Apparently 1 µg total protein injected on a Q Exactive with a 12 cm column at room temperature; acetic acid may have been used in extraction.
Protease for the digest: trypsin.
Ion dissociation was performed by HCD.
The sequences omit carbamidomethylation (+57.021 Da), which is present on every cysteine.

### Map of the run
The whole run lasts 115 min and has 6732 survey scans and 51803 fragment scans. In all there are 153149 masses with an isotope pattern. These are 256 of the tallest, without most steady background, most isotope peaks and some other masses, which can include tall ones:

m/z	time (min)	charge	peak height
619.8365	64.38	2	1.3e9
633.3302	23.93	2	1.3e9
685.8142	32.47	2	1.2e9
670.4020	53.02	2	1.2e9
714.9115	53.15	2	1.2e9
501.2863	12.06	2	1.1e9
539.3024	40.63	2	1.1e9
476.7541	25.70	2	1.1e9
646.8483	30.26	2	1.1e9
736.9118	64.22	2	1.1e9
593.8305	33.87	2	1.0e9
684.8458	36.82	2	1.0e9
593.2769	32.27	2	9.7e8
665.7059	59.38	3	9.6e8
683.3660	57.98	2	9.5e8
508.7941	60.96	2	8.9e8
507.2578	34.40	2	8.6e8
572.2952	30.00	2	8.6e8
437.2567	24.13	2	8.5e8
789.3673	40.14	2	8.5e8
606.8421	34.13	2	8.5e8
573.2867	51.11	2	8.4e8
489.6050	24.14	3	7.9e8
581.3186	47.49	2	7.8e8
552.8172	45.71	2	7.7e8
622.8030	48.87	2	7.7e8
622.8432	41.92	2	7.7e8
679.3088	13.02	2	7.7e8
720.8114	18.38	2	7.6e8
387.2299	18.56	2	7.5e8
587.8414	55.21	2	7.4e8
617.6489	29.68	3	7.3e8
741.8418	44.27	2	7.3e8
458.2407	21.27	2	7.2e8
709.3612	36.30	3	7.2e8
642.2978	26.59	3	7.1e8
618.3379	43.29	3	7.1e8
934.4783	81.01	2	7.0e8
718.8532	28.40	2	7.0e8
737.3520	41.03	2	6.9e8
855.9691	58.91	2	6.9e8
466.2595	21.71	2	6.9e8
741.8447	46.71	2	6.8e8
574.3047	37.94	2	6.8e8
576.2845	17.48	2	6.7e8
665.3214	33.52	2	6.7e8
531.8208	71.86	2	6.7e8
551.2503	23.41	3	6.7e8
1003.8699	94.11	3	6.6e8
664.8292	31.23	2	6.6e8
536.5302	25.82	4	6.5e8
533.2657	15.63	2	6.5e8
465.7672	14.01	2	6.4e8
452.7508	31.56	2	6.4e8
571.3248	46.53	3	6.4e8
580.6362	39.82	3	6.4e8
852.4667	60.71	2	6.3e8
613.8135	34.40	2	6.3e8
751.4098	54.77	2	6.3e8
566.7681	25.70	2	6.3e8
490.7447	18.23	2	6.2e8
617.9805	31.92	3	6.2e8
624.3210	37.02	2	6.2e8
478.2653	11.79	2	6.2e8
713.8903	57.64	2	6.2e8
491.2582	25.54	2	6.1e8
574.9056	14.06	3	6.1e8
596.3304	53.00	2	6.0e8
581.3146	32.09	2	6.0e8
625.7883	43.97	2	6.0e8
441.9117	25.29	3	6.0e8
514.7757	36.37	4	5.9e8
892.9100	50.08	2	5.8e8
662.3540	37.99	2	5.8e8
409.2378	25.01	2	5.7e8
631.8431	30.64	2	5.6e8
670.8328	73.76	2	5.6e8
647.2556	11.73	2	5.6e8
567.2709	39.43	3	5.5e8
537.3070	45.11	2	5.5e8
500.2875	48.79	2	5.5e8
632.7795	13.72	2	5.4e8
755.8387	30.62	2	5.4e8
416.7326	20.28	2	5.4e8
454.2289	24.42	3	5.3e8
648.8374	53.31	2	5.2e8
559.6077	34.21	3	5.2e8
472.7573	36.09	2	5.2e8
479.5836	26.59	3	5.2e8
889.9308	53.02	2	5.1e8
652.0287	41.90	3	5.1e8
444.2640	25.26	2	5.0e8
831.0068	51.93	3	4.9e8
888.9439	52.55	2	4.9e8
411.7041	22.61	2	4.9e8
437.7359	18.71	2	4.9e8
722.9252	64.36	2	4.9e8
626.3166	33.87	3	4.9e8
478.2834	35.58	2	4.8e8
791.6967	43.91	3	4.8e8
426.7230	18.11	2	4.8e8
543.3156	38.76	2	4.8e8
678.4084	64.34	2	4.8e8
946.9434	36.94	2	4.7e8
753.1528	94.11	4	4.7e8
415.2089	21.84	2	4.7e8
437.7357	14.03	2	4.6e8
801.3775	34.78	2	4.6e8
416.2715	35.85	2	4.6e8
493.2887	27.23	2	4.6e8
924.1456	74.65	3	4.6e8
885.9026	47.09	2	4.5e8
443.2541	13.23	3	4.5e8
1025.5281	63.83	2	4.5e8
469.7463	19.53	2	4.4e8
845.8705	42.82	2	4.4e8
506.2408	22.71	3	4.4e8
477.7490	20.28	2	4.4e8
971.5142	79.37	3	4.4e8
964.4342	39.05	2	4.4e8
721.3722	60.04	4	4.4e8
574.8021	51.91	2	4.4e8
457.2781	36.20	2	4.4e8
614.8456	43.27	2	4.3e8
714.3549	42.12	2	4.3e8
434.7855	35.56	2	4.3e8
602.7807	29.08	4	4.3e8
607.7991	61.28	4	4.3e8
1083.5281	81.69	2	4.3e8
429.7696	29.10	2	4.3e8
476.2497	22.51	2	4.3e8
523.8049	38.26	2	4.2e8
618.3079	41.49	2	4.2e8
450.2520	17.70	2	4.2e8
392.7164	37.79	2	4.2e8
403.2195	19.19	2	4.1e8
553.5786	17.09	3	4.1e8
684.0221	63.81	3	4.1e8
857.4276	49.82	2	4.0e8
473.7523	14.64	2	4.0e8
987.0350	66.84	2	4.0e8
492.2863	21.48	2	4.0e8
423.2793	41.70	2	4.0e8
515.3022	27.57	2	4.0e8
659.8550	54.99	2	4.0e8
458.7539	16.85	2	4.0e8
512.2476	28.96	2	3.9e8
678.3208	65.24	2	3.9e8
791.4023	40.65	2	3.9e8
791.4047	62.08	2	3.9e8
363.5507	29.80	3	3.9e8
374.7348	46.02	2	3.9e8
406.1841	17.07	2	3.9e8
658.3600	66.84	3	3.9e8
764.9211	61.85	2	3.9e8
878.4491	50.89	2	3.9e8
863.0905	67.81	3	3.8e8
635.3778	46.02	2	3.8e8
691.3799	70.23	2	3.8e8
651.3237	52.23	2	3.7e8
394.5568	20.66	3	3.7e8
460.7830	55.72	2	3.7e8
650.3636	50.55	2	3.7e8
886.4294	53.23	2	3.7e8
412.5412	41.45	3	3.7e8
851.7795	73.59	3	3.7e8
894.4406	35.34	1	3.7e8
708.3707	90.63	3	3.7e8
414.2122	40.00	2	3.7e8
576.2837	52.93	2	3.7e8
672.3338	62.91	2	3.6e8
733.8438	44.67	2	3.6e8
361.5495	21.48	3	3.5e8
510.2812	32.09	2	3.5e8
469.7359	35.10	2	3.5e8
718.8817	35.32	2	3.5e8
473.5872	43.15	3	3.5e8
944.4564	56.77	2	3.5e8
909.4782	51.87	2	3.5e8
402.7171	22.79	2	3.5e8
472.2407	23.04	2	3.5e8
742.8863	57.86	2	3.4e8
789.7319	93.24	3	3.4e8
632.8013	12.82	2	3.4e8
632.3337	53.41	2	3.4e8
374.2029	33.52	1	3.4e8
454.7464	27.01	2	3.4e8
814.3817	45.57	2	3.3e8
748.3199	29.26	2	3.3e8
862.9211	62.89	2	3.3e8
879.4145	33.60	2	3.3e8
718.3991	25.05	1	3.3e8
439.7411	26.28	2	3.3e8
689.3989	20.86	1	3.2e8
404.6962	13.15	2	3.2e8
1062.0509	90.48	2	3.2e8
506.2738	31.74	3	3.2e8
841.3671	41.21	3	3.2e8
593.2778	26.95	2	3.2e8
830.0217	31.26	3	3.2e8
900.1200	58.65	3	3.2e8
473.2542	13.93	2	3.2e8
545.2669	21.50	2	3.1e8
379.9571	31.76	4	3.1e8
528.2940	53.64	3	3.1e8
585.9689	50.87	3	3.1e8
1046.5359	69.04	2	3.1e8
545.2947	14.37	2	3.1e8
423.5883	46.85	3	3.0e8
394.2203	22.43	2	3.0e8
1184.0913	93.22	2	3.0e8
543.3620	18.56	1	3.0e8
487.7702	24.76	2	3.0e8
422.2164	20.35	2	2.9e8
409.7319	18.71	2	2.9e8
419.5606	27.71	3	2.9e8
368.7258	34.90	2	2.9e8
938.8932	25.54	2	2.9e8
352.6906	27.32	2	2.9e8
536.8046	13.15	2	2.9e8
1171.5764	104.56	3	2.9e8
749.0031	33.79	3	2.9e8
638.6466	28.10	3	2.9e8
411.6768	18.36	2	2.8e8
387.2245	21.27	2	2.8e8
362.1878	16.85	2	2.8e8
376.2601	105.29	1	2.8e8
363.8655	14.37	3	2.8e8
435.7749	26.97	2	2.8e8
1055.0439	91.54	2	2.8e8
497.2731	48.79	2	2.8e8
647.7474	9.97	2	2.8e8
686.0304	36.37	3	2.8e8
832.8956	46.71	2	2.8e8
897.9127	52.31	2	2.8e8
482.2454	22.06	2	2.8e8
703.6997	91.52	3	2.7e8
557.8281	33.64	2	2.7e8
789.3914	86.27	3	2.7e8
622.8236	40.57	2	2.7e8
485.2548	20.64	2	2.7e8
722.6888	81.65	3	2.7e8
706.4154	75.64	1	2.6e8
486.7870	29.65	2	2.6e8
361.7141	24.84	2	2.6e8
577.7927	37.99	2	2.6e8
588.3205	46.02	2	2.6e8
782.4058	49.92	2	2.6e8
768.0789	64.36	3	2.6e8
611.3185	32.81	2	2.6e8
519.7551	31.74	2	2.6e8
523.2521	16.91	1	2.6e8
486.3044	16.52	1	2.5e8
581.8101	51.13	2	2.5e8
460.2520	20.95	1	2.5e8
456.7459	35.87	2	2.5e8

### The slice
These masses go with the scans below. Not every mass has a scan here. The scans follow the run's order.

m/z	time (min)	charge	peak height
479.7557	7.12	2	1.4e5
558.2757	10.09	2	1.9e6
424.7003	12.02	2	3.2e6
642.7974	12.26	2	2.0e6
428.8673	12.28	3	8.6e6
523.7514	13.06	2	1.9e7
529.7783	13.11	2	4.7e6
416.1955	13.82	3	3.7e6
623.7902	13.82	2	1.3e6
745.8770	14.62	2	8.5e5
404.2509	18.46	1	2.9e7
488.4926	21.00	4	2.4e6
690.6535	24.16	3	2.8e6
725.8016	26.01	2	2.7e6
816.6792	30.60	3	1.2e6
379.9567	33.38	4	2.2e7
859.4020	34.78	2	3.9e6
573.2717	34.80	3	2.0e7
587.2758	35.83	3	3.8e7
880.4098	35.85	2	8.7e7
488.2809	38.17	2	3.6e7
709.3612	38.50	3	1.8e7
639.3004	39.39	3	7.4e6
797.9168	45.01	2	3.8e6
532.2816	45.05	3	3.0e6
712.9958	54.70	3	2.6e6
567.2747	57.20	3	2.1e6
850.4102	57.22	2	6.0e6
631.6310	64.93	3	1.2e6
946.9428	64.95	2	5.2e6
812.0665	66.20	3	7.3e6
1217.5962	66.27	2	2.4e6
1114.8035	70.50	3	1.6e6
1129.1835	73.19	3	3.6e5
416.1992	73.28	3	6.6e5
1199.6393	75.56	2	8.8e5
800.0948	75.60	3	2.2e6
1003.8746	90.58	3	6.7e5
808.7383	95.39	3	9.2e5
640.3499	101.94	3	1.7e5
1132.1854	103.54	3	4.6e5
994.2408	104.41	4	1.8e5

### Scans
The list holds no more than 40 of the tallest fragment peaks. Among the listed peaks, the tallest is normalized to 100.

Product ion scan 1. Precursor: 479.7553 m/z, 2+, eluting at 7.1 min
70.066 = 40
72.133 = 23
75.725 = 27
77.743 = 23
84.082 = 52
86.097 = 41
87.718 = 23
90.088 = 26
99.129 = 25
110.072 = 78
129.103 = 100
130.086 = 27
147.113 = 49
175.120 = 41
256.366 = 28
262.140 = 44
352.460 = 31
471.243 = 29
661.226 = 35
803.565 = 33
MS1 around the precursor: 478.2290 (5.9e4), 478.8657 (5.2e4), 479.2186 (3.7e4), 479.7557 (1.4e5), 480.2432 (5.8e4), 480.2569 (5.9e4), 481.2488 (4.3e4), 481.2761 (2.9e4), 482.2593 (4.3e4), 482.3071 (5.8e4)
Fragment matches: no ion series assigned
ID: no confident match

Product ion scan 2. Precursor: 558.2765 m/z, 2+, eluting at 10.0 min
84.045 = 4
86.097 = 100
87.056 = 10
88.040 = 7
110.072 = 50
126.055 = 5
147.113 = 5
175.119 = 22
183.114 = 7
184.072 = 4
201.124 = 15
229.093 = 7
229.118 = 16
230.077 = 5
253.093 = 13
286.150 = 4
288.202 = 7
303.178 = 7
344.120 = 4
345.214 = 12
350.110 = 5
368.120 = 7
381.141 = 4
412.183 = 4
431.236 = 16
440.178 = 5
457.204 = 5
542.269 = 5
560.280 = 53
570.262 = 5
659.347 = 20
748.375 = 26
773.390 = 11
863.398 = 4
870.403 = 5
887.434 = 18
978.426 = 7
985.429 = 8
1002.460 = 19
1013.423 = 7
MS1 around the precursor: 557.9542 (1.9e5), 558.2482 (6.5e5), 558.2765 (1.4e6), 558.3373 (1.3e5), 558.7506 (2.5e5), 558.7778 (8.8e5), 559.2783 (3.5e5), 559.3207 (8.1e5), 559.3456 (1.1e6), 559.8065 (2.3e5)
Fragment matches: y1 175.12; y2 303.18; y3 431.24; y4 560.28; y5 659.35; y6 773.39; y7 887.43; y8 1002.46; b2 229.12; b4 457.20; y2-NH3 286.15; y4-H2O 542.27; y7-NH3 870.40; y8-NH3 985.43; b4-NH3 440.18; a2 201.12; internal NN 229.09; internal DN 230.08; internal DNN 344.12; imm E-H2O 84.05; imm L/I 86.10; imm N 87.06; imm D 88.04
ID: IDNNVEQQR
Est. probability: 99%
Lower-ranked matches: none in contention
Further peaks fit a co-eluting peptide: HDDPQFNSR/2 at m/z 558.25, with b2 253.09; b3 368.12; y6 748.38; y7 863.40; y8 978.43

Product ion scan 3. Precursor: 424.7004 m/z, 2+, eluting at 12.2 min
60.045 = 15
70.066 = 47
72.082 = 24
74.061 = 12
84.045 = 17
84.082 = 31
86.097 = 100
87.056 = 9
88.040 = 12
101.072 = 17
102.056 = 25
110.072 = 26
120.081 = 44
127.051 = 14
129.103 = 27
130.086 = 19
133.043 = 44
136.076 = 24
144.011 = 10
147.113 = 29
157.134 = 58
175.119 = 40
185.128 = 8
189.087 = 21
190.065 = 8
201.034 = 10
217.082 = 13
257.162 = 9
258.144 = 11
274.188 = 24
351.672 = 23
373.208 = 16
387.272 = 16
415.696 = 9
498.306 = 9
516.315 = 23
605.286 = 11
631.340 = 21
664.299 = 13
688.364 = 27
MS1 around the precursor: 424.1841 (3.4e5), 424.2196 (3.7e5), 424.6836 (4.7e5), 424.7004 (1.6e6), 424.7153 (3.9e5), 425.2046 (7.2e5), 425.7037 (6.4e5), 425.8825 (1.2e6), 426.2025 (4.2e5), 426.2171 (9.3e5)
Fragment matches: y1 175.12; y2 274.19; y3 387.27; y4 516.32; y5 631.34; y6 688.36; y2-NH3 257.16; y4-H2O 498.31; a1 133.04; a2 190.07; parent-H2O++ 415.70; imm V 72.08; imm E-H2O 84.05; imm L/I 86.10; imm D 88.04; imm E 102.06
ID: CGDEIVR
Est. probability: 99%
Lower-ranked matches: none in contention

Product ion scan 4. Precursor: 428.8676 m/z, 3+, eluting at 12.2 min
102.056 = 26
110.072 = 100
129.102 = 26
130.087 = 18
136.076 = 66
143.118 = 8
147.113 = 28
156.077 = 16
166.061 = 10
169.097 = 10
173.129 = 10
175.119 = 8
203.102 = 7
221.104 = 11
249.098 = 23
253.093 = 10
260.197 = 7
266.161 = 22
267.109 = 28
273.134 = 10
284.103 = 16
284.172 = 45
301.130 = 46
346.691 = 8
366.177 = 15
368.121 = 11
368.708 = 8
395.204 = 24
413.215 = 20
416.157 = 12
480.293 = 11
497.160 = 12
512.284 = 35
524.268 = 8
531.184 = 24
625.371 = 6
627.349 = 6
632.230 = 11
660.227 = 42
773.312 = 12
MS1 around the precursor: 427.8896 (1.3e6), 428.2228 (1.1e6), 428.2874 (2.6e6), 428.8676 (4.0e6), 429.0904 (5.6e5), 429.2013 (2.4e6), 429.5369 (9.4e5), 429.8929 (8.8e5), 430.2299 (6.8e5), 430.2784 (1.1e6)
Fragment matches: y1 147.11; y2 284.17; y3 413.22; y4 512.28; y5 625.37; b2 301.13; b3 416.16; b4 531.18; b5 660.23; b6 773.31; y1-H2O 129.10; y1-NH3 130.09; y2-H2O 266.16; y3-H2O 395.20; y6-H2O++ 368.71; a2 273.13; a5 632.23; internal EH-H2O 249.10; internal HD 253.09; internal EH 267.11; internal VEH 366.18; internal HDD 368.12; internal HDDE 497.16; imm E 102.06; imm H 110.07; imm Y 136.08
ID: YHDDELVEHK
Est. probability: 99%
Lower-ranked matches: none in contention

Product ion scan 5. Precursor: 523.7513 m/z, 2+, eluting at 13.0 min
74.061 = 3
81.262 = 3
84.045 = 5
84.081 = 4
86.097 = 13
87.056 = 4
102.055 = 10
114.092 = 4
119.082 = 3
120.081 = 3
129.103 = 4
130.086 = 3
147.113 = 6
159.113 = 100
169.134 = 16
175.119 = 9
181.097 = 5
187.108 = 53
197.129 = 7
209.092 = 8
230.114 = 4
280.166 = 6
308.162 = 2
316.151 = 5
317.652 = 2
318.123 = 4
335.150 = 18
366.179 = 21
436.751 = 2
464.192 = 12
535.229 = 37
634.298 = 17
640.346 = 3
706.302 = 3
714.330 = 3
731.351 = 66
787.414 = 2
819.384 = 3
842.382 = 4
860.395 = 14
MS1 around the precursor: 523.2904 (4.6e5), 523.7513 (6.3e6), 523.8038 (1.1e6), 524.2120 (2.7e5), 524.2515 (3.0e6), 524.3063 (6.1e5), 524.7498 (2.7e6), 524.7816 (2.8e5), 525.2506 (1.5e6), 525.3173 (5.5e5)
Fragment matches: y1 175.12; y2 335.15; y3 464.19; y4 535.23; y5 634.30; y5++ 317.65; y6 731.35; y6++ 366.18; y7 860.40; b2 187.11; b3 316.15; y2-NH3 318.12; y6-NH3 714.33; y7-H2O 842.38; a2 159.11; internal PV-CO 169.13; internal PV 197.13; imm E-H2O 84.05; imm E 102.06
ID: SVEPVAECR
Est. probability: 99%
Lower-ranked matches: none in contention

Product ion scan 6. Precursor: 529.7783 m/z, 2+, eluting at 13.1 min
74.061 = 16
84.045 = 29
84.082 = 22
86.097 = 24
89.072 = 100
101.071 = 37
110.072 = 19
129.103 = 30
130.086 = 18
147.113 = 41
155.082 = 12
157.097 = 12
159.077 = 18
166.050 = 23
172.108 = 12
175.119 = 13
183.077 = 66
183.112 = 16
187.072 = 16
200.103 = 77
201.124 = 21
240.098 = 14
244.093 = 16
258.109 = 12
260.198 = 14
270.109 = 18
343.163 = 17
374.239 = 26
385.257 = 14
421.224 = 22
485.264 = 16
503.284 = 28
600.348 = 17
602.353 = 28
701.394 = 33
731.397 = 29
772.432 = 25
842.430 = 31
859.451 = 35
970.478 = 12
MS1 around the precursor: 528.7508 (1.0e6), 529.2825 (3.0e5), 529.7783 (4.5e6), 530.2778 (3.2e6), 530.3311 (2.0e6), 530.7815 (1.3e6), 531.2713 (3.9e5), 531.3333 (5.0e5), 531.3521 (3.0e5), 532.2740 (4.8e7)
Fragment matches: y1 147.11; y2 260.20; y3 374.24; y4 503.28; y5 602.35; y6 731.40; y7 859.45; b2 200.10; y1-H2O 129.10; y1-NH3 130.09; y7-NH3 842.43; y7-H2O++ 421.22; y8-NH3 970.48; b2-NH3 183.08; a2 172.11; internal QE-H2O 240.10; internal EN 244.09; internal QE 258.11; internal VEN 343.16; imm E-H2O 84.05; imm K-NH3 84.08; imm L/I 86.10; imm Q 101.07
ID: AQQEVENLK
Est. probability: 99%
Lower-ranked matches: none in contention

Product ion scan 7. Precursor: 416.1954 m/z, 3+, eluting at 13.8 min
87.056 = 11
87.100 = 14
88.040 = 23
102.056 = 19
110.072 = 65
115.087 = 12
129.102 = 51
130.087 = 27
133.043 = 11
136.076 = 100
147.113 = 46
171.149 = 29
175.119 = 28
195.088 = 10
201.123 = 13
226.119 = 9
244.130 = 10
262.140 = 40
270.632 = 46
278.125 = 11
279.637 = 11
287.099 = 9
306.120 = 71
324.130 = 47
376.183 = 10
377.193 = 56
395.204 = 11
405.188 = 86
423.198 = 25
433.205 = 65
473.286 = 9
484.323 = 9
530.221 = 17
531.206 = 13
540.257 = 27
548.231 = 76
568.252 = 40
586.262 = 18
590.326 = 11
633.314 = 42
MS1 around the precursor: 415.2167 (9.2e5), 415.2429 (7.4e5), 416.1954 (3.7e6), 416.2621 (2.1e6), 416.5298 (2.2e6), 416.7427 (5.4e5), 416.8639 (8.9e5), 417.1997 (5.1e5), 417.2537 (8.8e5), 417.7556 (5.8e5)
Fragment matches: y1 147.11; y2 262.14; y3 376.18; y4 433.21; y5 548.23; b3 324.13; b4 423.20; b5 586.26; y1-H2O 129.10; y1-NH3 130.09; y2-H2O 244.13; y5-H2O 530.22; y5-NH3 531.21; b3-H2O 306.12; b4-H2O 405.19; b5-H2O 568.25; a1 102.06; a4 395.20; internal GH 195.09; internal DGN 287.10; imm N 87.06; imm D 88.04; imm H 110.07; imm Y 136.08
ID: EGHVYLDGNDK
Est. probability: 99%
Lower-ranked matches: none in contention

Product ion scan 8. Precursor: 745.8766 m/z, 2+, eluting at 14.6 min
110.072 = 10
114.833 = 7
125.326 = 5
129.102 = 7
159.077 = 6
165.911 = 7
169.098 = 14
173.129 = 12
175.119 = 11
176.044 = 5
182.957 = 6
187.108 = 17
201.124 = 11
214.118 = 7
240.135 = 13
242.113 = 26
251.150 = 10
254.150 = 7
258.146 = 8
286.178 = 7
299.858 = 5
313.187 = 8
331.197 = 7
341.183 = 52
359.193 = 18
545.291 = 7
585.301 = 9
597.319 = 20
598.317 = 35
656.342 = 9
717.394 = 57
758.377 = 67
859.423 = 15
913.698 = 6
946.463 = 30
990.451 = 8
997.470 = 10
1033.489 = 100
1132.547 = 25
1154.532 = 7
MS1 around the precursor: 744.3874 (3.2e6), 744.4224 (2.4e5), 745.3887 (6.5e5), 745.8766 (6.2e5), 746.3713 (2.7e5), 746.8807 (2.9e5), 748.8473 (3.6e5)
Fragment matches: y1 175.12; y7 758.38; y8 859.42; y9 946.46; y10 1033.49; y11 1132.55; b2 187.11; b3 258.15; b4 359.19; b6 545.29; b2-H2O 169.10; b3-H2O 240.14; b4-H2O 341.18; a4 331.20; internal SA 159.08; internal TV-CO 173.13; internal TV 201.12
ID: VSATVSSTPSSNTPR
Est. probability: 99%
Lower-ranked matches: none in contention

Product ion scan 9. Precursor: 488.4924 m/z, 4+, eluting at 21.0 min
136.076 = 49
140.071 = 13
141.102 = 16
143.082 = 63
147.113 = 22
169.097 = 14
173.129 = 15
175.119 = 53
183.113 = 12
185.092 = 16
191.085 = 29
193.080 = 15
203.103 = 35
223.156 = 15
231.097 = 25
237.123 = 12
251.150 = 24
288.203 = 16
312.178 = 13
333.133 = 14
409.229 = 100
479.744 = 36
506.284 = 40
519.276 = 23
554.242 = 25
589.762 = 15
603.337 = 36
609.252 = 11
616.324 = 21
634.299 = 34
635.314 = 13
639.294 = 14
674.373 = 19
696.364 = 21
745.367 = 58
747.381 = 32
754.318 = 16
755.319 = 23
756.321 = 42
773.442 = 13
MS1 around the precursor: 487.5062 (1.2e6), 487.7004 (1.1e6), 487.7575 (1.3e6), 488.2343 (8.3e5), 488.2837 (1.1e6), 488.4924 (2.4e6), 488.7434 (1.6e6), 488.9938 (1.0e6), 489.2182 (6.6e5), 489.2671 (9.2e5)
Fragment matches: y1 175.12; y2 312.18; y3 409.23; y4 506.28; y5 603.34; y6 674.37; y7 773.44; b2 169.10; b10++ 554.24; b11++ 589.76; b12++ 639.29; a2 141.10; imm Y 136.08
ID: APSTYYGETHAVAPPPHR
Est. probability: 99%
Lower-ranked matches: none in contention

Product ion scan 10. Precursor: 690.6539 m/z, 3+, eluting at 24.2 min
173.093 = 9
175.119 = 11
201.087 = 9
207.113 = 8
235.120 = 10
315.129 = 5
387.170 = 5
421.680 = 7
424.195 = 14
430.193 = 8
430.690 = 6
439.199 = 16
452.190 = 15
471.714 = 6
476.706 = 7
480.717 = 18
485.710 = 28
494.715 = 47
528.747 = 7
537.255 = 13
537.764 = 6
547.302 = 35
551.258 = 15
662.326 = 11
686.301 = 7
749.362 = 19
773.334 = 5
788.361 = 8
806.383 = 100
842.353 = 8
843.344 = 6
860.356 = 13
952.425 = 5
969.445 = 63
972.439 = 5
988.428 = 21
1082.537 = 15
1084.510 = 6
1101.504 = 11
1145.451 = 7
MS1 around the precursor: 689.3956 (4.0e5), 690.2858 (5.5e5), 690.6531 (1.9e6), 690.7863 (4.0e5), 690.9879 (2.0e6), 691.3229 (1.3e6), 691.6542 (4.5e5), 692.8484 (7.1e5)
Fragment matches: y1 175.12; y4 547.30; y5 662.33; y6 749.36; y7 806.38; y8 969.45; y9 1082.54; b2 201.09; b3 315.13; b4 452.19; b6 686.30; b7 773.33; b7++ 387.17; b8 860.36; b8++ 430.69; b9 988.43; b9++ 494.72; b10 1101.50; b10++ 551.26; y8-NH3 952.43; b8-H2O 842.35; b8-NH3 843.34; b8-H2O++ 421.68; b9-H2O++ 485.71; a2 173.09; a4 424.20; internal HP 235.12
ID: AENHPHSSQLYGSDMQIR
Est. probability: 99%
Lower-ranked matches: none in contention

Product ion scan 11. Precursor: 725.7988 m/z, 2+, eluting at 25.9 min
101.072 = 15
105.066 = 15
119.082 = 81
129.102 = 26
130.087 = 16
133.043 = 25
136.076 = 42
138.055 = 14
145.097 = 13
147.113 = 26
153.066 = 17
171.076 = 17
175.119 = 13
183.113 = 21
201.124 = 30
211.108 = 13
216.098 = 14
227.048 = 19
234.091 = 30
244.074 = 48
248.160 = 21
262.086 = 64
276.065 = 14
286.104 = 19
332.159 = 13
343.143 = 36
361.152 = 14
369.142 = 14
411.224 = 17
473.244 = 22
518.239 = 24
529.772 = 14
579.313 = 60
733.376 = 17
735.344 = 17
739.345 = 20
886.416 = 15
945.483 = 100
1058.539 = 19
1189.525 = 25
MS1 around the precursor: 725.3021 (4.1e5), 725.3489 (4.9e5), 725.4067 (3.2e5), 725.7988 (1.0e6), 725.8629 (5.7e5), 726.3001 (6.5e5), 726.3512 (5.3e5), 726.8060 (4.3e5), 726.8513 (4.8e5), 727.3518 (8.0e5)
Fragment matches: y1 147.11; y2 248.16; y3 411.22; y5 579.31; y6 739.35; y7 886.42; y10 1189.53; b2 262.09; y1-H2O 129.10; y1-NH3 130.09; b2-H2O 244.07; a2 234.09; internal PAY 332.16; imm C(cam) 133.04; imm Y 136.08
ID: TCDSTFCPAYTK
Est. probability: 90%
Lower-ranked matches: none in contention

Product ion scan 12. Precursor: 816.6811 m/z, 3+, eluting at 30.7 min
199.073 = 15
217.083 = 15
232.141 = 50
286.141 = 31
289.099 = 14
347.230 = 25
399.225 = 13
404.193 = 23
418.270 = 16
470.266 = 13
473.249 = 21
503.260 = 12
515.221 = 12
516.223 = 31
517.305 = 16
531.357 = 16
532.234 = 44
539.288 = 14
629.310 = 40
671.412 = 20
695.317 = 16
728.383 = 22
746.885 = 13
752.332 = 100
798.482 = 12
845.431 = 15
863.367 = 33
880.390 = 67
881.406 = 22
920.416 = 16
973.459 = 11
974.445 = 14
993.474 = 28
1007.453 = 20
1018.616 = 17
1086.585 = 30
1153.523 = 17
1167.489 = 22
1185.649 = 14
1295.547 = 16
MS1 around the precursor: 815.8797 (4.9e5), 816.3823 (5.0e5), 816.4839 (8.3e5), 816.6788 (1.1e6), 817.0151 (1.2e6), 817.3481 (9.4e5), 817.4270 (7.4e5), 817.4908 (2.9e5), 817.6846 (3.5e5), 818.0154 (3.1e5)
Fragment matches: y2 232.14; y4 404.19; y6 695.32; y7 752.33; y8 880.39; y9 993.47; y10 1153.52; b4 532.23; b8 920.42; b9 1007.45; b10 1167.49; b11 1295.55; y5-NH3 515.22; y8-NH3 863.37; internal CQ 289.10
ID: CTNRPGSFSCQCLQGYQGDGR
Est. probability: 99%
Lower-ranked matches: none in contention

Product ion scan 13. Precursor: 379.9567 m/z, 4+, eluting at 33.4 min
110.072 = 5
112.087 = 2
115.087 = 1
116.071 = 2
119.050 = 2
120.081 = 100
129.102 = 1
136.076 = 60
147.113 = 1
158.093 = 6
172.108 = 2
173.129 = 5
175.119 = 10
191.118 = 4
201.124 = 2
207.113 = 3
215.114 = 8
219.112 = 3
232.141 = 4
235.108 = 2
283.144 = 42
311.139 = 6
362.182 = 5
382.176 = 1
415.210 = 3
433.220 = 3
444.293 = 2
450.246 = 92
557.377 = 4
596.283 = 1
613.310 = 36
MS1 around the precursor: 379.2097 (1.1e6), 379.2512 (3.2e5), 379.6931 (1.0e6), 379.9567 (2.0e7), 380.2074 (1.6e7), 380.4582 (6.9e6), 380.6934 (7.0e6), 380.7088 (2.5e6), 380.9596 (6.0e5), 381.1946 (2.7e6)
Fragment matches: no ion series assigned
ID: no confident match

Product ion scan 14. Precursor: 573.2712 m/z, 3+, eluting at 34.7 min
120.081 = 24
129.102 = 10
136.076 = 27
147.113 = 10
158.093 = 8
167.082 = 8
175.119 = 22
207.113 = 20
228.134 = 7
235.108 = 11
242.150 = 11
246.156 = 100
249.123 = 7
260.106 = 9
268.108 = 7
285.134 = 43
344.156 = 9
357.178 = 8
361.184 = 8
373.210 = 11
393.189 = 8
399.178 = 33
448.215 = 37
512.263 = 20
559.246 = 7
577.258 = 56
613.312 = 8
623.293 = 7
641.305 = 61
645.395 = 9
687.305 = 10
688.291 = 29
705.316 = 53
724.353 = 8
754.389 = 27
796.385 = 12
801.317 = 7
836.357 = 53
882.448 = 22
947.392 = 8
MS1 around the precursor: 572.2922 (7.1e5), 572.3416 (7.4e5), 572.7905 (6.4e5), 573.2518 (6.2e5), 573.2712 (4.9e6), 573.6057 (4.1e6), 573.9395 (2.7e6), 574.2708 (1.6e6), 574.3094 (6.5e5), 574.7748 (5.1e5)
Fragment matches: y1 175.12; y2 246.16; y3 361.18; y4 448.22; y5 577.26; y6 705.32; y7 836.36; b2 285.13; b3 399.18; b4 512.26; b5 641.31; b6 754.39; b7 882.45; y1-NH3 158.09; y3-NH3 344.16; y5-H2O 559.25; y6-H2O 687.31; y6-NH3 688.29; y8-NH3 947.39; b5-H2O 623.29; a5 613.31; internal NL 228.13; internal LQ 242.15; internal QM 260.11; internal NLE 357.18; imm F 120.08
ID: FHNLELQMQESDAR
Est. probability: 99%
Lower-ranked matches: none in contention

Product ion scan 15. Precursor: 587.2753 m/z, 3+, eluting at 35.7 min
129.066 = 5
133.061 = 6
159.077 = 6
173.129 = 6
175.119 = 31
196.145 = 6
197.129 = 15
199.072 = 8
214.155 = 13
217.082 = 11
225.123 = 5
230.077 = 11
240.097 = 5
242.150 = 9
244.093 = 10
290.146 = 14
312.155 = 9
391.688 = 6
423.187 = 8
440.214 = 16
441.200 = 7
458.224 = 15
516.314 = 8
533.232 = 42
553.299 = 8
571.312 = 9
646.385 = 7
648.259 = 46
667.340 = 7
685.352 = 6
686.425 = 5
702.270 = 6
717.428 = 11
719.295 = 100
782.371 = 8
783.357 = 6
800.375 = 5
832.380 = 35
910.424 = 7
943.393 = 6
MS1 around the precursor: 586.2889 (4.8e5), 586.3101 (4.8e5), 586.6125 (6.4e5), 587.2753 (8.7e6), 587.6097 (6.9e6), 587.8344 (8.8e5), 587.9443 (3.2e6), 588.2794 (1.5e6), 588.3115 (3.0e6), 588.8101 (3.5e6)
Fragment matches: y1 175.12; y2 290.15; y4 533.23; y5 648.26; y6 719.30; y7 832.38; b2 242.15; b4 458.22; b5 571.31; b6 685.35; b7 800.38; y6-NH3 702.27; b2-NH3 225.12; b3-NH3 312.16; b4-H2O 440.21; b4-NH3 441.20; b5-H2O 553.30; b6-H2O 667.34; b7-H2O 782.37; b7-NH3 783.36; b8-H2O 910.42; a2 214.16; internal SE-H2O 199.07; internal SE 217.08; internal ND 230.08; internal DQ 244.09
ID: QLSELNDQLADNEDR
Est. probability: 99%
Lower-ranked matches: none in contention

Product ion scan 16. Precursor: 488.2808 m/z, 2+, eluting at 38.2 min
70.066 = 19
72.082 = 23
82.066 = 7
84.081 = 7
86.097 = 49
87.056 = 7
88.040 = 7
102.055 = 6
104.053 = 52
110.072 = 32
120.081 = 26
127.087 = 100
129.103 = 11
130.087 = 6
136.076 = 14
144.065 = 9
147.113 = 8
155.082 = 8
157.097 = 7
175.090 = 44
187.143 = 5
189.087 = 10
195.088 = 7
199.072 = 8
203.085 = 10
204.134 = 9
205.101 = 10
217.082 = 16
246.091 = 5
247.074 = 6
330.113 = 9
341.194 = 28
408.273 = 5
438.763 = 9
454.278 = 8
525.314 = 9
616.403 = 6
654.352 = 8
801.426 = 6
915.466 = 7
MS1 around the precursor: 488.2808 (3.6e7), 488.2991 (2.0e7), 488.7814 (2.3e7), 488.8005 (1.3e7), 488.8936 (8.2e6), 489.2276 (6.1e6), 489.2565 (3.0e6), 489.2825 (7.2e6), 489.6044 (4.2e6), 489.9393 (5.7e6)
Fragment matches: no ion series assigned
ID: no reliable match

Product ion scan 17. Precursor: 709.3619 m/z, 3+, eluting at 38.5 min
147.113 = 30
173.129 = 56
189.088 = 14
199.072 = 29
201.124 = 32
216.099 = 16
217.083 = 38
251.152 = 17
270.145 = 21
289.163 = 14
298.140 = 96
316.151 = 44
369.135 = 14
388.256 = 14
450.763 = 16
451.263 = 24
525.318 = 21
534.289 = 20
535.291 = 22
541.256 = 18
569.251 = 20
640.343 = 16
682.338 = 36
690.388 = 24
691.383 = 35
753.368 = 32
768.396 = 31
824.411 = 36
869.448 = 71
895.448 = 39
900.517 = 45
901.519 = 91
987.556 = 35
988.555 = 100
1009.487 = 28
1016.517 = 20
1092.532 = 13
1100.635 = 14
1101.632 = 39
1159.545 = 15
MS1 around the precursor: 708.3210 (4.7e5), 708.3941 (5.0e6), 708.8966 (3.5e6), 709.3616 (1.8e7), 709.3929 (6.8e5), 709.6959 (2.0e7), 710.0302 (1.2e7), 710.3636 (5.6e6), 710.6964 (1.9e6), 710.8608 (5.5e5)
Fragment matches: y1 147.11; y3 388.26; y4 525.32; y5 640.34; y6 768.40; y7 869.45; y8 1016.52; b2 201.12; b5 569.25; b6 682.34; b7 753.37; b8 824.41; b9 895.45; b10 1009.49; b11-H2O 1092.53; a2 173.13; a5 541.26; internal CAH 369.14
ID: SLCAHLAAANTFTQDHLQK
Est. probability: 90%
Lower-ranked matches: none in contention

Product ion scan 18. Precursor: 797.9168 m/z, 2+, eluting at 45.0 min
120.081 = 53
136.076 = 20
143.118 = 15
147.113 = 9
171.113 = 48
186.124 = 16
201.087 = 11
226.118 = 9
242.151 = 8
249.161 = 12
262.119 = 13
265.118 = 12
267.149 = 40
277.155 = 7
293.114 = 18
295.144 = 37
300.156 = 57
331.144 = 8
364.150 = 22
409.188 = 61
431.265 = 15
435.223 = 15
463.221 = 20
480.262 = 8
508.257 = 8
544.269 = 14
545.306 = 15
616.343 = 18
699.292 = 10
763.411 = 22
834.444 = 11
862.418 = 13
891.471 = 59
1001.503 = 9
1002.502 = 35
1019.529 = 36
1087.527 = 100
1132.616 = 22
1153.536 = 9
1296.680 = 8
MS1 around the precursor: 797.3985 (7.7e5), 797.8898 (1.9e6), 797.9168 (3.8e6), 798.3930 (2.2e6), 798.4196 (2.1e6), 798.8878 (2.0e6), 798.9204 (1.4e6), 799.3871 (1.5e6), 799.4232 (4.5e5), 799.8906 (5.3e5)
Fragment matches: y1 147.11; y4 431.27; y5 545.31; y6 616.34; y7 763.41; y8 834.44; y9 891.47; y10 1019.53; y11 1132.62; b2 171.11; b3 300.16; b4 463.22; y10-NH3 1002.50; a2 143.12; a4 435.22; internal AE 201.09; internal IQ 242.15; internal YI-CO 249.16; internal EY-CO 265.12; internal YI 277.16; internal EY 293.11; internal AEY 364.15; imm F 120.08; imm Y 136.08
ID: VAEYIQGAFANGNIK
Est. probability: 99%
Lower-ranked matches: none in contention
Further peaks fit a co-eluting peptide: FFNVPQSEEQLEK/2 at m/z 797.89, with b2 295.14; b3 409.19; b4 508.26; y7 862.42; y9 1087.53

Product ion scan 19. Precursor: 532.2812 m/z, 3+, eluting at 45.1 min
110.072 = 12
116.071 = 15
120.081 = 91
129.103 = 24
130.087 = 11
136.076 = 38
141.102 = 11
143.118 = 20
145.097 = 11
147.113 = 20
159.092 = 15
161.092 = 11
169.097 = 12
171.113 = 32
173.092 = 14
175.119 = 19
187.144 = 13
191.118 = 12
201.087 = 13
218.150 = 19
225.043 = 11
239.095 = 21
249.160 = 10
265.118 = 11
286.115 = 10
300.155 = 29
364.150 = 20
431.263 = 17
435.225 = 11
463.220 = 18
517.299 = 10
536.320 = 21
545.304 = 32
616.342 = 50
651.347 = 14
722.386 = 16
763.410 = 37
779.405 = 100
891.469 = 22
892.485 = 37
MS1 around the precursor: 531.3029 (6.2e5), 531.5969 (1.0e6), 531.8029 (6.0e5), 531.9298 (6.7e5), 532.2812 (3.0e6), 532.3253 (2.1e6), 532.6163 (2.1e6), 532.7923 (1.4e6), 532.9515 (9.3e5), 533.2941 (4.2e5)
The same neutral mass as scan 18, at another charge and at about the same time. Recurring here: scan 18's b3, b4, y1, y4, y5, y6, y7 and y9.
Fragment matches: y1 147.11; y4 431.26; y5 545.30; y6 616.34; y7 763.41; y9 891.47; b2 171.11; b3 300.16; b4 463.22; y1-H2O 129.10; y1-NH3 130.09; a2 143.12; a4 435.23; internal AE 201.09; internal NGN 286.12; internal AEY 364.15; imm F 120.08; imm Y 136.08
ID: VAEYIQGAFANGNIK
Est. probability: 99%
Lower-ranked matches: none in contention
Further peaks fit a co-eluting peptide: ATIGADFLTR/2 at m/z 532.79, with b2 173.09; y1 175.12; y4 536.32; y5 651.35; y6 722.39; y7 779.41; y8 892.49

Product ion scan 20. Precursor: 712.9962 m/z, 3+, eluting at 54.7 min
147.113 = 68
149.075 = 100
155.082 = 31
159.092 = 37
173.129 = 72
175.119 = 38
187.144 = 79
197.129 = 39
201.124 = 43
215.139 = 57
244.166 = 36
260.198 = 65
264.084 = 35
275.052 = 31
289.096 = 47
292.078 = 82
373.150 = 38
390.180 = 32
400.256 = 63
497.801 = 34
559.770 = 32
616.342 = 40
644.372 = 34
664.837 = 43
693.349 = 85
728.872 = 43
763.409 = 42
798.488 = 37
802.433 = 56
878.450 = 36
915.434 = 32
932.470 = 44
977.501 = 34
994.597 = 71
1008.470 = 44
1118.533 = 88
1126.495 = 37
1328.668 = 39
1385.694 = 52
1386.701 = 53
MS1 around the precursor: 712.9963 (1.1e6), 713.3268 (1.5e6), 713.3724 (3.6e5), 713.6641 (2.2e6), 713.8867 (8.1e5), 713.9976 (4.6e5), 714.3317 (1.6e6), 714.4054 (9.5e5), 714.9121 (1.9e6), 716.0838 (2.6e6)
Fragment matches: y1 147.11; y2 260.20; y3++ 187.14; y7 932.47; y9 1118.53; y9++ 559.77; y11 1328.67; y11++ 664.84; y12 1385.69; y12++ 693.35; y13++ 728.87; b2 292.08; y7-NH3 915.43; a2 264.08; internal QNF 390.18; y12 iso1 1386.70
ID: MCQNFAGPLGECHDFIIK
Est. probability: 99%
Lower-ranked matches: none in contention

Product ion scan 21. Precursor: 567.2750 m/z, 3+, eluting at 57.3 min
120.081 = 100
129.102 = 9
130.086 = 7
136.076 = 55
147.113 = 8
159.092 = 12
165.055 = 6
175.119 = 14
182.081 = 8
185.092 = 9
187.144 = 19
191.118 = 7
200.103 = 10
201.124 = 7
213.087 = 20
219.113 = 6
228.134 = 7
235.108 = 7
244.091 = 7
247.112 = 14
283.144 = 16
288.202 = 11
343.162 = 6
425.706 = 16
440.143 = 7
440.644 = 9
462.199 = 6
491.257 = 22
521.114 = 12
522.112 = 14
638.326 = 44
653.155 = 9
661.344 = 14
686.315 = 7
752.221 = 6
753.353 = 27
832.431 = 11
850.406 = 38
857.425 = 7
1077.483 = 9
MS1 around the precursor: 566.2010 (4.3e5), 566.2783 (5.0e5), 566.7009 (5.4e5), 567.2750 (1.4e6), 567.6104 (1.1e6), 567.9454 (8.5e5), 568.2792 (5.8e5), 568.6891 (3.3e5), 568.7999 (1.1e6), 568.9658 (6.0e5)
Fragment matches: y1 175.12; y5 491.26; y6 638.33; y7 753.35; y8++ 425.71; b2 219.11; b4 462.20; b8 850.41; b7-NH3 686.32; a2 191.12; internal PD-CO 185.09; internal PD 213.09; internal NE 244.09; internal NEV 343.16; imm F 120.08
ID: FANEVAAFPDFGTTGR
Est. probability: 90%
Lower-ranked matches: none in contention

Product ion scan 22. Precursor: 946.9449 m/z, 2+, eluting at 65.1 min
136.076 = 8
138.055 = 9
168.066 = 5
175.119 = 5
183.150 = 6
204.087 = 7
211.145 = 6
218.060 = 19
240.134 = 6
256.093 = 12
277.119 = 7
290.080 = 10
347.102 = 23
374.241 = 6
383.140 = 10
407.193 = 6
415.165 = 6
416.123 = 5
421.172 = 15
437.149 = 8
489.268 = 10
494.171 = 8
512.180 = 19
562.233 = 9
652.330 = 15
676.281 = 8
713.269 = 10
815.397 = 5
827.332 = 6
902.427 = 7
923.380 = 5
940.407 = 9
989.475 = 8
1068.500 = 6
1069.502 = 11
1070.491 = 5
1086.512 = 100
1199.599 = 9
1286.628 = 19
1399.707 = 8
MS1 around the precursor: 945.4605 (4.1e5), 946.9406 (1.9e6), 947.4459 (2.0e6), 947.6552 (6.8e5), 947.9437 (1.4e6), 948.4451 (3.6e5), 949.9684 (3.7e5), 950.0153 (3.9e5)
Fragment matches: y3 374.24; y4 489.27; y5 652.33; y6 815.40; y7 902.43; y9 1086.51; y10 1199.60; y11 1286.63; y12 1399.71; b2 218.06; b3 347.10; b4 494.17; y9-H2O 1068.50; b6-H2O 676.28; internal IP-CO 183.15; internal IP 211.15; internal EF 277.12; internal CE 290.08; internal CEF 437.15; imm Y 136.08
ID: GCEFLSIPSSYYDNLK
Est. probability: 99%
Lower-ranked matches: none in contention

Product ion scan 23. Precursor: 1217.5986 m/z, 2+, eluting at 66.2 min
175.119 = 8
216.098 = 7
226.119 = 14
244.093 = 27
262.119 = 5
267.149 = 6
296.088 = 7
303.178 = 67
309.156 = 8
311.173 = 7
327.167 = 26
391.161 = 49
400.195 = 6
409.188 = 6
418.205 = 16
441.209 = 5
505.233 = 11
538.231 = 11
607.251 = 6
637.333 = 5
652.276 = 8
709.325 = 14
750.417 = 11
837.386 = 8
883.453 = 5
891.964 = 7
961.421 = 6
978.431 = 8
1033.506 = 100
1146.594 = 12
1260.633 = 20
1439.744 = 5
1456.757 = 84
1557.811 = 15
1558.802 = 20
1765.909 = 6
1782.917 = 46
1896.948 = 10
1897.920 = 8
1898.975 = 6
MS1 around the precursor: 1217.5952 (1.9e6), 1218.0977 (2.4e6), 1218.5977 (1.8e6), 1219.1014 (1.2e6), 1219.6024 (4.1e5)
Fragment matches: y1 175.12; y3 303.18; y4 418.21; y5 505.23; y7 709.33; y8 837.39; y10 1033.51; y11 1146.59; y12 1260.63; y14 1456.76; y15 1557.81; y17 1782.92; y17++ 891.96; y18 1896.95; b2 244.09; b3 391.16; b4 538.23; b5 652.28; b8 978.43; y4-H2O 400.20; y17-NH3++ 883.45; a2 216.10; internal PQ 226.12; internal FN 262.12; internal PQT-H2O 309.16; internal PVN 311.17; internal PQT 327.17; internal FFN 409.19; internal NPQT 441.21; internal PQTPVN 637.33; y15 iso1 1558.80
ID: NEFFNPQTPVNIPVQGFSN(+0.98)GAR
Est. probability: 99%
Lower-ranked matches: none in contention

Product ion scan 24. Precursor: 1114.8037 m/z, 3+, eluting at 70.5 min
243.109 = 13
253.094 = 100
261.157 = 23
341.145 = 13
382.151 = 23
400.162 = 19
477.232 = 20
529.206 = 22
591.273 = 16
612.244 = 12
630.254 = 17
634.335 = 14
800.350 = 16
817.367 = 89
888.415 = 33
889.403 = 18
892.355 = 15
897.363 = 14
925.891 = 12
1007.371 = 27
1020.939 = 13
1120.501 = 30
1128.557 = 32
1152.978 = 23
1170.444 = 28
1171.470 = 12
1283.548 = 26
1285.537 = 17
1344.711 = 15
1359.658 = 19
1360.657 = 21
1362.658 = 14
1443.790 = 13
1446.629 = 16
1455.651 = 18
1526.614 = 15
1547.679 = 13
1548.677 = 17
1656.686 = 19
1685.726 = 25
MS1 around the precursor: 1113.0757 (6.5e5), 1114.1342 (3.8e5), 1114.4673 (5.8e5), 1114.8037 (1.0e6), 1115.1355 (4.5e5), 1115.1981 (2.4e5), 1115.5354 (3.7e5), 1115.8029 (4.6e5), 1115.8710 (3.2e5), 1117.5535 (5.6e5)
Fragment matches: no ion series assigned
ID: no reliable match

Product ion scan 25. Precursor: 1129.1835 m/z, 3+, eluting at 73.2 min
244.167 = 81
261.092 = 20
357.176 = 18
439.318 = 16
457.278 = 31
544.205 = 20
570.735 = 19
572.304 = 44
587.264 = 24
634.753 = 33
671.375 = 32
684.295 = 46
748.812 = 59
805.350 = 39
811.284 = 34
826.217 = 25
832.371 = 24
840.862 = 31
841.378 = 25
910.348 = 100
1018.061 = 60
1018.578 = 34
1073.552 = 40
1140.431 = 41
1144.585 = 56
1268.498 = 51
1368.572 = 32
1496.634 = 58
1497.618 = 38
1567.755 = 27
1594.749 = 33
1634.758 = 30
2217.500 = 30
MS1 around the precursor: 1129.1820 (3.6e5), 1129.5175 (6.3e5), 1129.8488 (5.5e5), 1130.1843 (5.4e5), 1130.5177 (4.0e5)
Fragment matches: y2 244.17; y4 457.28; y5 572.30; y6 671.38; y10 1073.55; y11 1144.59; y15 1634.76; b7 811.28; b8 910.35; b10 1140.43; b10++ 570.74; b11 1268.50; b11++ 634.75; b12++ 684.30; b13 1496.63; b13++ 748.81; b14++ 805.35; b15++ 840.86; b15-NH3++ 832.37; internal ME 261.09; internal EQV 357.18
ID: NHGEDEEVTEQVELAAMETEASDSIVDNVPK
Est. probability: 99%
Lower-ranked matches: none in contention

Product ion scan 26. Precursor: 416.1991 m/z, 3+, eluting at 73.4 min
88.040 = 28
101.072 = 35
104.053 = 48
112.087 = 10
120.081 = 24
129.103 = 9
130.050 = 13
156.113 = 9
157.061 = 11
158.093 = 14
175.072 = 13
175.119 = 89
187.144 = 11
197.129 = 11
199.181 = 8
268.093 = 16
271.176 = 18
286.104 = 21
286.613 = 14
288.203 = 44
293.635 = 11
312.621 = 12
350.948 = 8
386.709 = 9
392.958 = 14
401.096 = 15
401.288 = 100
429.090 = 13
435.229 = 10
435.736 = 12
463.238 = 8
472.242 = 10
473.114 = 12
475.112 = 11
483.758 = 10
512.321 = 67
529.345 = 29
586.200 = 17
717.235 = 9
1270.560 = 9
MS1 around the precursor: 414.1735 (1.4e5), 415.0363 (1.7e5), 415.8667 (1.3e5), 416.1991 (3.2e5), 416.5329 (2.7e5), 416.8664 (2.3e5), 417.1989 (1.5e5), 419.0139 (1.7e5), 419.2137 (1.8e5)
Fragment matches: no ion series assigned
ID: unidentified

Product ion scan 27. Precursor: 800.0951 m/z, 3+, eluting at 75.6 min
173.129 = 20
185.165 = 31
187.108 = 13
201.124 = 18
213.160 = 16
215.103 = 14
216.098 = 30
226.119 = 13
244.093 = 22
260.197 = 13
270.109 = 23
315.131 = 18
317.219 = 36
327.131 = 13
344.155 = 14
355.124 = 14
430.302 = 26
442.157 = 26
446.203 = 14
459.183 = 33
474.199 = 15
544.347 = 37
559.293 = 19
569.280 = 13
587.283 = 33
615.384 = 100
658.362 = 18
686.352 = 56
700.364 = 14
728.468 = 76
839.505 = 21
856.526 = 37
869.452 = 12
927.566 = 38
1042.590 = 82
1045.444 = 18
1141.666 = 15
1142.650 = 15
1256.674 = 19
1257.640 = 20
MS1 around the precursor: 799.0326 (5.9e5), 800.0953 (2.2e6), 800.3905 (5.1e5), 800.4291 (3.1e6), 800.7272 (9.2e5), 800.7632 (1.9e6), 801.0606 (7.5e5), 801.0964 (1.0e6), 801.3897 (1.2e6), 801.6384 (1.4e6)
Fragment matches: y2 260.20; y3 317.22; y4 430.30; y5 544.35; y6 615.38; y7 728.47; y8 856.53; y9 927.57; y10 1042.59; y11 1141.67; b2 213.16; b7 686.35; y8-NH3 839.51; a2 185.17; internal IS-CO 173.13; internal DV-CO 187.11; internal IS 201.12; internal DV 215.10; internal SQ 216.10; internal QD 244.09; internal GPD 270.11; internal DAQ 315.13; internal GPDG 327.13; internal SQQ 344.16; internal SQQD 459.18
ID: VIGPDGFISQQDVDAQIANLGLK
Est. probability: 99%
Lower-ranked matches: none in contention

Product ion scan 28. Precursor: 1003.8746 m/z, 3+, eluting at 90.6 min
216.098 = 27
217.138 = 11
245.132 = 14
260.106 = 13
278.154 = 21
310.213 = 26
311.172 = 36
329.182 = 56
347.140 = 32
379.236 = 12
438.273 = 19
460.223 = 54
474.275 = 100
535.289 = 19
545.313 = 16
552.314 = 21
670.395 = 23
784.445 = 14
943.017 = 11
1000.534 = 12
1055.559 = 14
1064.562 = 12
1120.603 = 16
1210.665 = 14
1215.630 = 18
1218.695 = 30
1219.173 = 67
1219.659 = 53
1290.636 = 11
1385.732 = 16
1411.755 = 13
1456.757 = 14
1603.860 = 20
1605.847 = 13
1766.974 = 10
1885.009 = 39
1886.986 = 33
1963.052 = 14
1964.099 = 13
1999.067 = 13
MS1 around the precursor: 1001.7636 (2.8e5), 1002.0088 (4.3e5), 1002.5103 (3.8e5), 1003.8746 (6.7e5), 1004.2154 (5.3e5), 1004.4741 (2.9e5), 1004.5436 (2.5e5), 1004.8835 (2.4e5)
Fragment matches: y2 278.15; y4 474.28; y6 670.40; y7 784.45; y10 1215.63; y12 1385.73; y13 1456.76; y14 1603.86; y17 1885.01; y17++ 943.02; y18++ 1000.53; y19++ 1064.56; y22++ 1219.17; b3 329.18; b4 460.22; y22-NH3++ 1210.67; b3-H2O 311.17; internal SQ 216.10; internal ML-CO 217.14; internal ML 245.13; internal QM 260.11; internal LPV 310.21; internal SQM 347.14; internal PVIQ 438.27
ID: LSQMLPVIQN(+0.98)PALFAGLHFFNPVPVMK
Est. probability: 80%
Lower-ranked matches: LSQMLPVIQ(+0.98)NPALFAGLHFFNPVPVMK, probability 10%

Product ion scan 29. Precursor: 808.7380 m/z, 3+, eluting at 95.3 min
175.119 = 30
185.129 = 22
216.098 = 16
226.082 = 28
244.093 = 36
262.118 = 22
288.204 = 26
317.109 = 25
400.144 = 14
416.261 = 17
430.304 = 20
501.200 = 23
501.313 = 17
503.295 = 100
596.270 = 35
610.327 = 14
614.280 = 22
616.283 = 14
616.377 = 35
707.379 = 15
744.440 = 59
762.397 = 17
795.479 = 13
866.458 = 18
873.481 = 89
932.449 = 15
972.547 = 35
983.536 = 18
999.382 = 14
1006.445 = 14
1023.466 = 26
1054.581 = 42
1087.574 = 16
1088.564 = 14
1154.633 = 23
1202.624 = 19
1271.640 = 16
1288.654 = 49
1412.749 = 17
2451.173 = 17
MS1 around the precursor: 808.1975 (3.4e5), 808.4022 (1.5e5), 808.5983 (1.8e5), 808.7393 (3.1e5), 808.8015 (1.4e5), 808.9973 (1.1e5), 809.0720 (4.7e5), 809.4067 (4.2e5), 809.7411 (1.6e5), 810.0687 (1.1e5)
Fragment matches: y1 175.12; y2 288.20; y3 416.26; y4 503.30; y5 616.38; y6 744.44; y7 873.48; y8 972.55; y9 1087.57; y11 1288.65; b2 185.13; b9 1023.47; b9-NH3 1006.45; internal SQ 216.10; internal FN 262.12; internal SND 317.11
ID: LAEMSMFNVLSNDVEQISQLR
Est. probability: 99%
Lower-ranked matches: none in contention

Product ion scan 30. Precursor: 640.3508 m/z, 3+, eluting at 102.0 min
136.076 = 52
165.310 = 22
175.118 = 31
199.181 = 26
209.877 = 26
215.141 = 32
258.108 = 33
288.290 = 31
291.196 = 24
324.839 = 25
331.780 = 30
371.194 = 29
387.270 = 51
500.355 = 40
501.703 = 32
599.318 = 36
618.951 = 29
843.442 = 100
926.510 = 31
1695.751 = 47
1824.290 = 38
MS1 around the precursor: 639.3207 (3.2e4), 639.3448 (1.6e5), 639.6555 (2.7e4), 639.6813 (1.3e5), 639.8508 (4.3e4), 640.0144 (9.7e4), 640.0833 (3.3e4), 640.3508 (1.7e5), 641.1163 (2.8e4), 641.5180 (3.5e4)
Fragment matches: no ion series assigned
ID: unidentified

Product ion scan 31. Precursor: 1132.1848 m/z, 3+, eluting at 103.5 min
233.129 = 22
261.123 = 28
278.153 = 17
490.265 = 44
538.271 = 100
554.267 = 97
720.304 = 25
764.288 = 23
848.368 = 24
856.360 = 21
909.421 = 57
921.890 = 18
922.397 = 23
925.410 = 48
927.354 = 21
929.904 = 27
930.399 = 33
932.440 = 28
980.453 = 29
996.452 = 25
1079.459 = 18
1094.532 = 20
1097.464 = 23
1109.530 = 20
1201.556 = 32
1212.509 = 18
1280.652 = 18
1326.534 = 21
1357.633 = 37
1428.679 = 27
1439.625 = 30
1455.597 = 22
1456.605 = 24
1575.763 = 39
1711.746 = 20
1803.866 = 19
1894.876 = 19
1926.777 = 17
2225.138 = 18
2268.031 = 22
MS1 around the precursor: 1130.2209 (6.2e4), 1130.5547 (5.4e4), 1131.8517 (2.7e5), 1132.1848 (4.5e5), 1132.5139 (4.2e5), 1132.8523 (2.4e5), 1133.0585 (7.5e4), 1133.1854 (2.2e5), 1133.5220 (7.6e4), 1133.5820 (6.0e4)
Fragment matches: y2 278.15; y4 554.27; y8 925.41; y9 996.45; y10 1109.53; b2 261.12; b6 764.29; b9 1097.46; b10 1212.51; b11 1326.53; b12 1439.63; b9-H2O 1079.46; a2 233.13
ID: YPMDQEFSVDNLQQFVDEVLAGNAEP(+15.99)YMK picked at isotope +1
Est. probability: 55%
Lower-ranked matches: YPMDQEFSVDNLQQFVDEVLAGNAEPYM(+15.99)K picked at isotope +1, probability 30%
The fragments leave the site open.

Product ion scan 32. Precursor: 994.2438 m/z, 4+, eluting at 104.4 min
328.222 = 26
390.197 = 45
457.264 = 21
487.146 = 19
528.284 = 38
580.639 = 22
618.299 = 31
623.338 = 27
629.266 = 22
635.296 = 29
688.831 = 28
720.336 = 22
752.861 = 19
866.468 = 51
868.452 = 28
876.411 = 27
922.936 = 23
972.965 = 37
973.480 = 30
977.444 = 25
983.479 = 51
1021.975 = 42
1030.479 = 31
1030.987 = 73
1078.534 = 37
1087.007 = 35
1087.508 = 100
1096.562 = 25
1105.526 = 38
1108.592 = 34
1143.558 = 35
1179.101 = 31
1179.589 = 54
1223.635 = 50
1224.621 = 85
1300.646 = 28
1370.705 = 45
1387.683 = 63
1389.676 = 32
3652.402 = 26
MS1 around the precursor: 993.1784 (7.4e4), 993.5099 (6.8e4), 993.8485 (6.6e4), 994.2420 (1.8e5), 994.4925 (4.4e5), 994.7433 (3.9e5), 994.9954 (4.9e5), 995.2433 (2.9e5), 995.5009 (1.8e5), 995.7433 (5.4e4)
Fragment matches: y4 390.20; y8 868.45; y9 983.48; y10 1096.56; y12 1224.62; y13 1387.68; y18++ 972.97; y19++ 1030.48; y21++ 1143.56; b3 328.22; b4 457.26; b8 876.41; b10 1105.53; y19-NH3++ 1021.98; b10-H2O 1087.51; y19++ iso1 1030.99
ID: TIIETTGCTQAQAEIALLDTDNNLYGAIDHILDAGDK
Est. probability: 90%
Lower-ranked matches: none in contention

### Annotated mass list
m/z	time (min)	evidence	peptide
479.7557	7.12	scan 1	no label
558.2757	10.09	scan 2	IDNNVEQQR
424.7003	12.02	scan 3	CGDEIVR
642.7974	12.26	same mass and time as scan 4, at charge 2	YHDDELVEHK
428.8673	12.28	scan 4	YHDDELVEHK
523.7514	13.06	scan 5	SVEPVAECR
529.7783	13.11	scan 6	AQQEVENLK
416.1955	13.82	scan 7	EGHVYLDGNDK
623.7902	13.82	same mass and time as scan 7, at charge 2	EGHVYLDGNDK
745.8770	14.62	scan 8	VSATVSSTPSSNTPR
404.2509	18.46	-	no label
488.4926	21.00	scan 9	APSTYYGETHAVAPPPHR
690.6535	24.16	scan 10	AENHPHSSQLYGSDMQIR
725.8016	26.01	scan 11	TCDSTFCPAYTK
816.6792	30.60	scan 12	CTNRPGSFSCQCLQGYQGDGR
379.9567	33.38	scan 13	no label
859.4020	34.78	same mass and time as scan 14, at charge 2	FHNLELQMQESDAR
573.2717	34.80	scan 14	FHNLELQMQESDAR
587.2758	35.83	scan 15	QLSELNDQLADNEDR
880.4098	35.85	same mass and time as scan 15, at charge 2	QLSELNDQLADNEDR
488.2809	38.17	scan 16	no label
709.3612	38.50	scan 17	SLCAHLAAANTFTQDHLQK
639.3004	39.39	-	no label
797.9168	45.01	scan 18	VAEYIQGAFANGNIK
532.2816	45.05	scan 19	VAEYIQGAFANGNIK
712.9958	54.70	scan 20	MCQNFAGPLGECHDFIIK
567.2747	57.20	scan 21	FANEVAAFPDFGTTGR
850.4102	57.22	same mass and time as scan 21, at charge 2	FANEVAAFPDFGTTGR
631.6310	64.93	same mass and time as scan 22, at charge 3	GCEFLSIPSSYYDNLK
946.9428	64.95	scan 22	GCEFLSIPSSYYDNLK
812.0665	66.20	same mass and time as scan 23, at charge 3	NEFFNPQTPVNIPVQGFSN(+0.98)GAR
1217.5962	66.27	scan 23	NEFFNPQTPVNIPVQGFSN(+0.98)GAR
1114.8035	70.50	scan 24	no label
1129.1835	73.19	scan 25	NHGEDEEVTEQVELAAMETEASDSIVDNVPK
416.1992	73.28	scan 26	no label
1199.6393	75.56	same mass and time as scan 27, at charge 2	VIGPDGFISQQDVDAQIANLGLK
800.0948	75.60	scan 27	VIGPDGFISQQDVDAQIANLGLK
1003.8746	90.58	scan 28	LSQMLPVIQN(+0.98)PALFAGLHFFNPVPVMK (uncertain)
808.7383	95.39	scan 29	LAEMSMFNVLSNDVEQISQLR
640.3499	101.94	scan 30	no label
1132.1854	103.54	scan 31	YPMDQEFSVDNLQQFVDEVLAGNAEP(+15.99)YMK picked at isotope +1 (site uncertain)
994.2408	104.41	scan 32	TIIETTGCTQAQAEIALLDTDNNLYGAIDHILDAGDK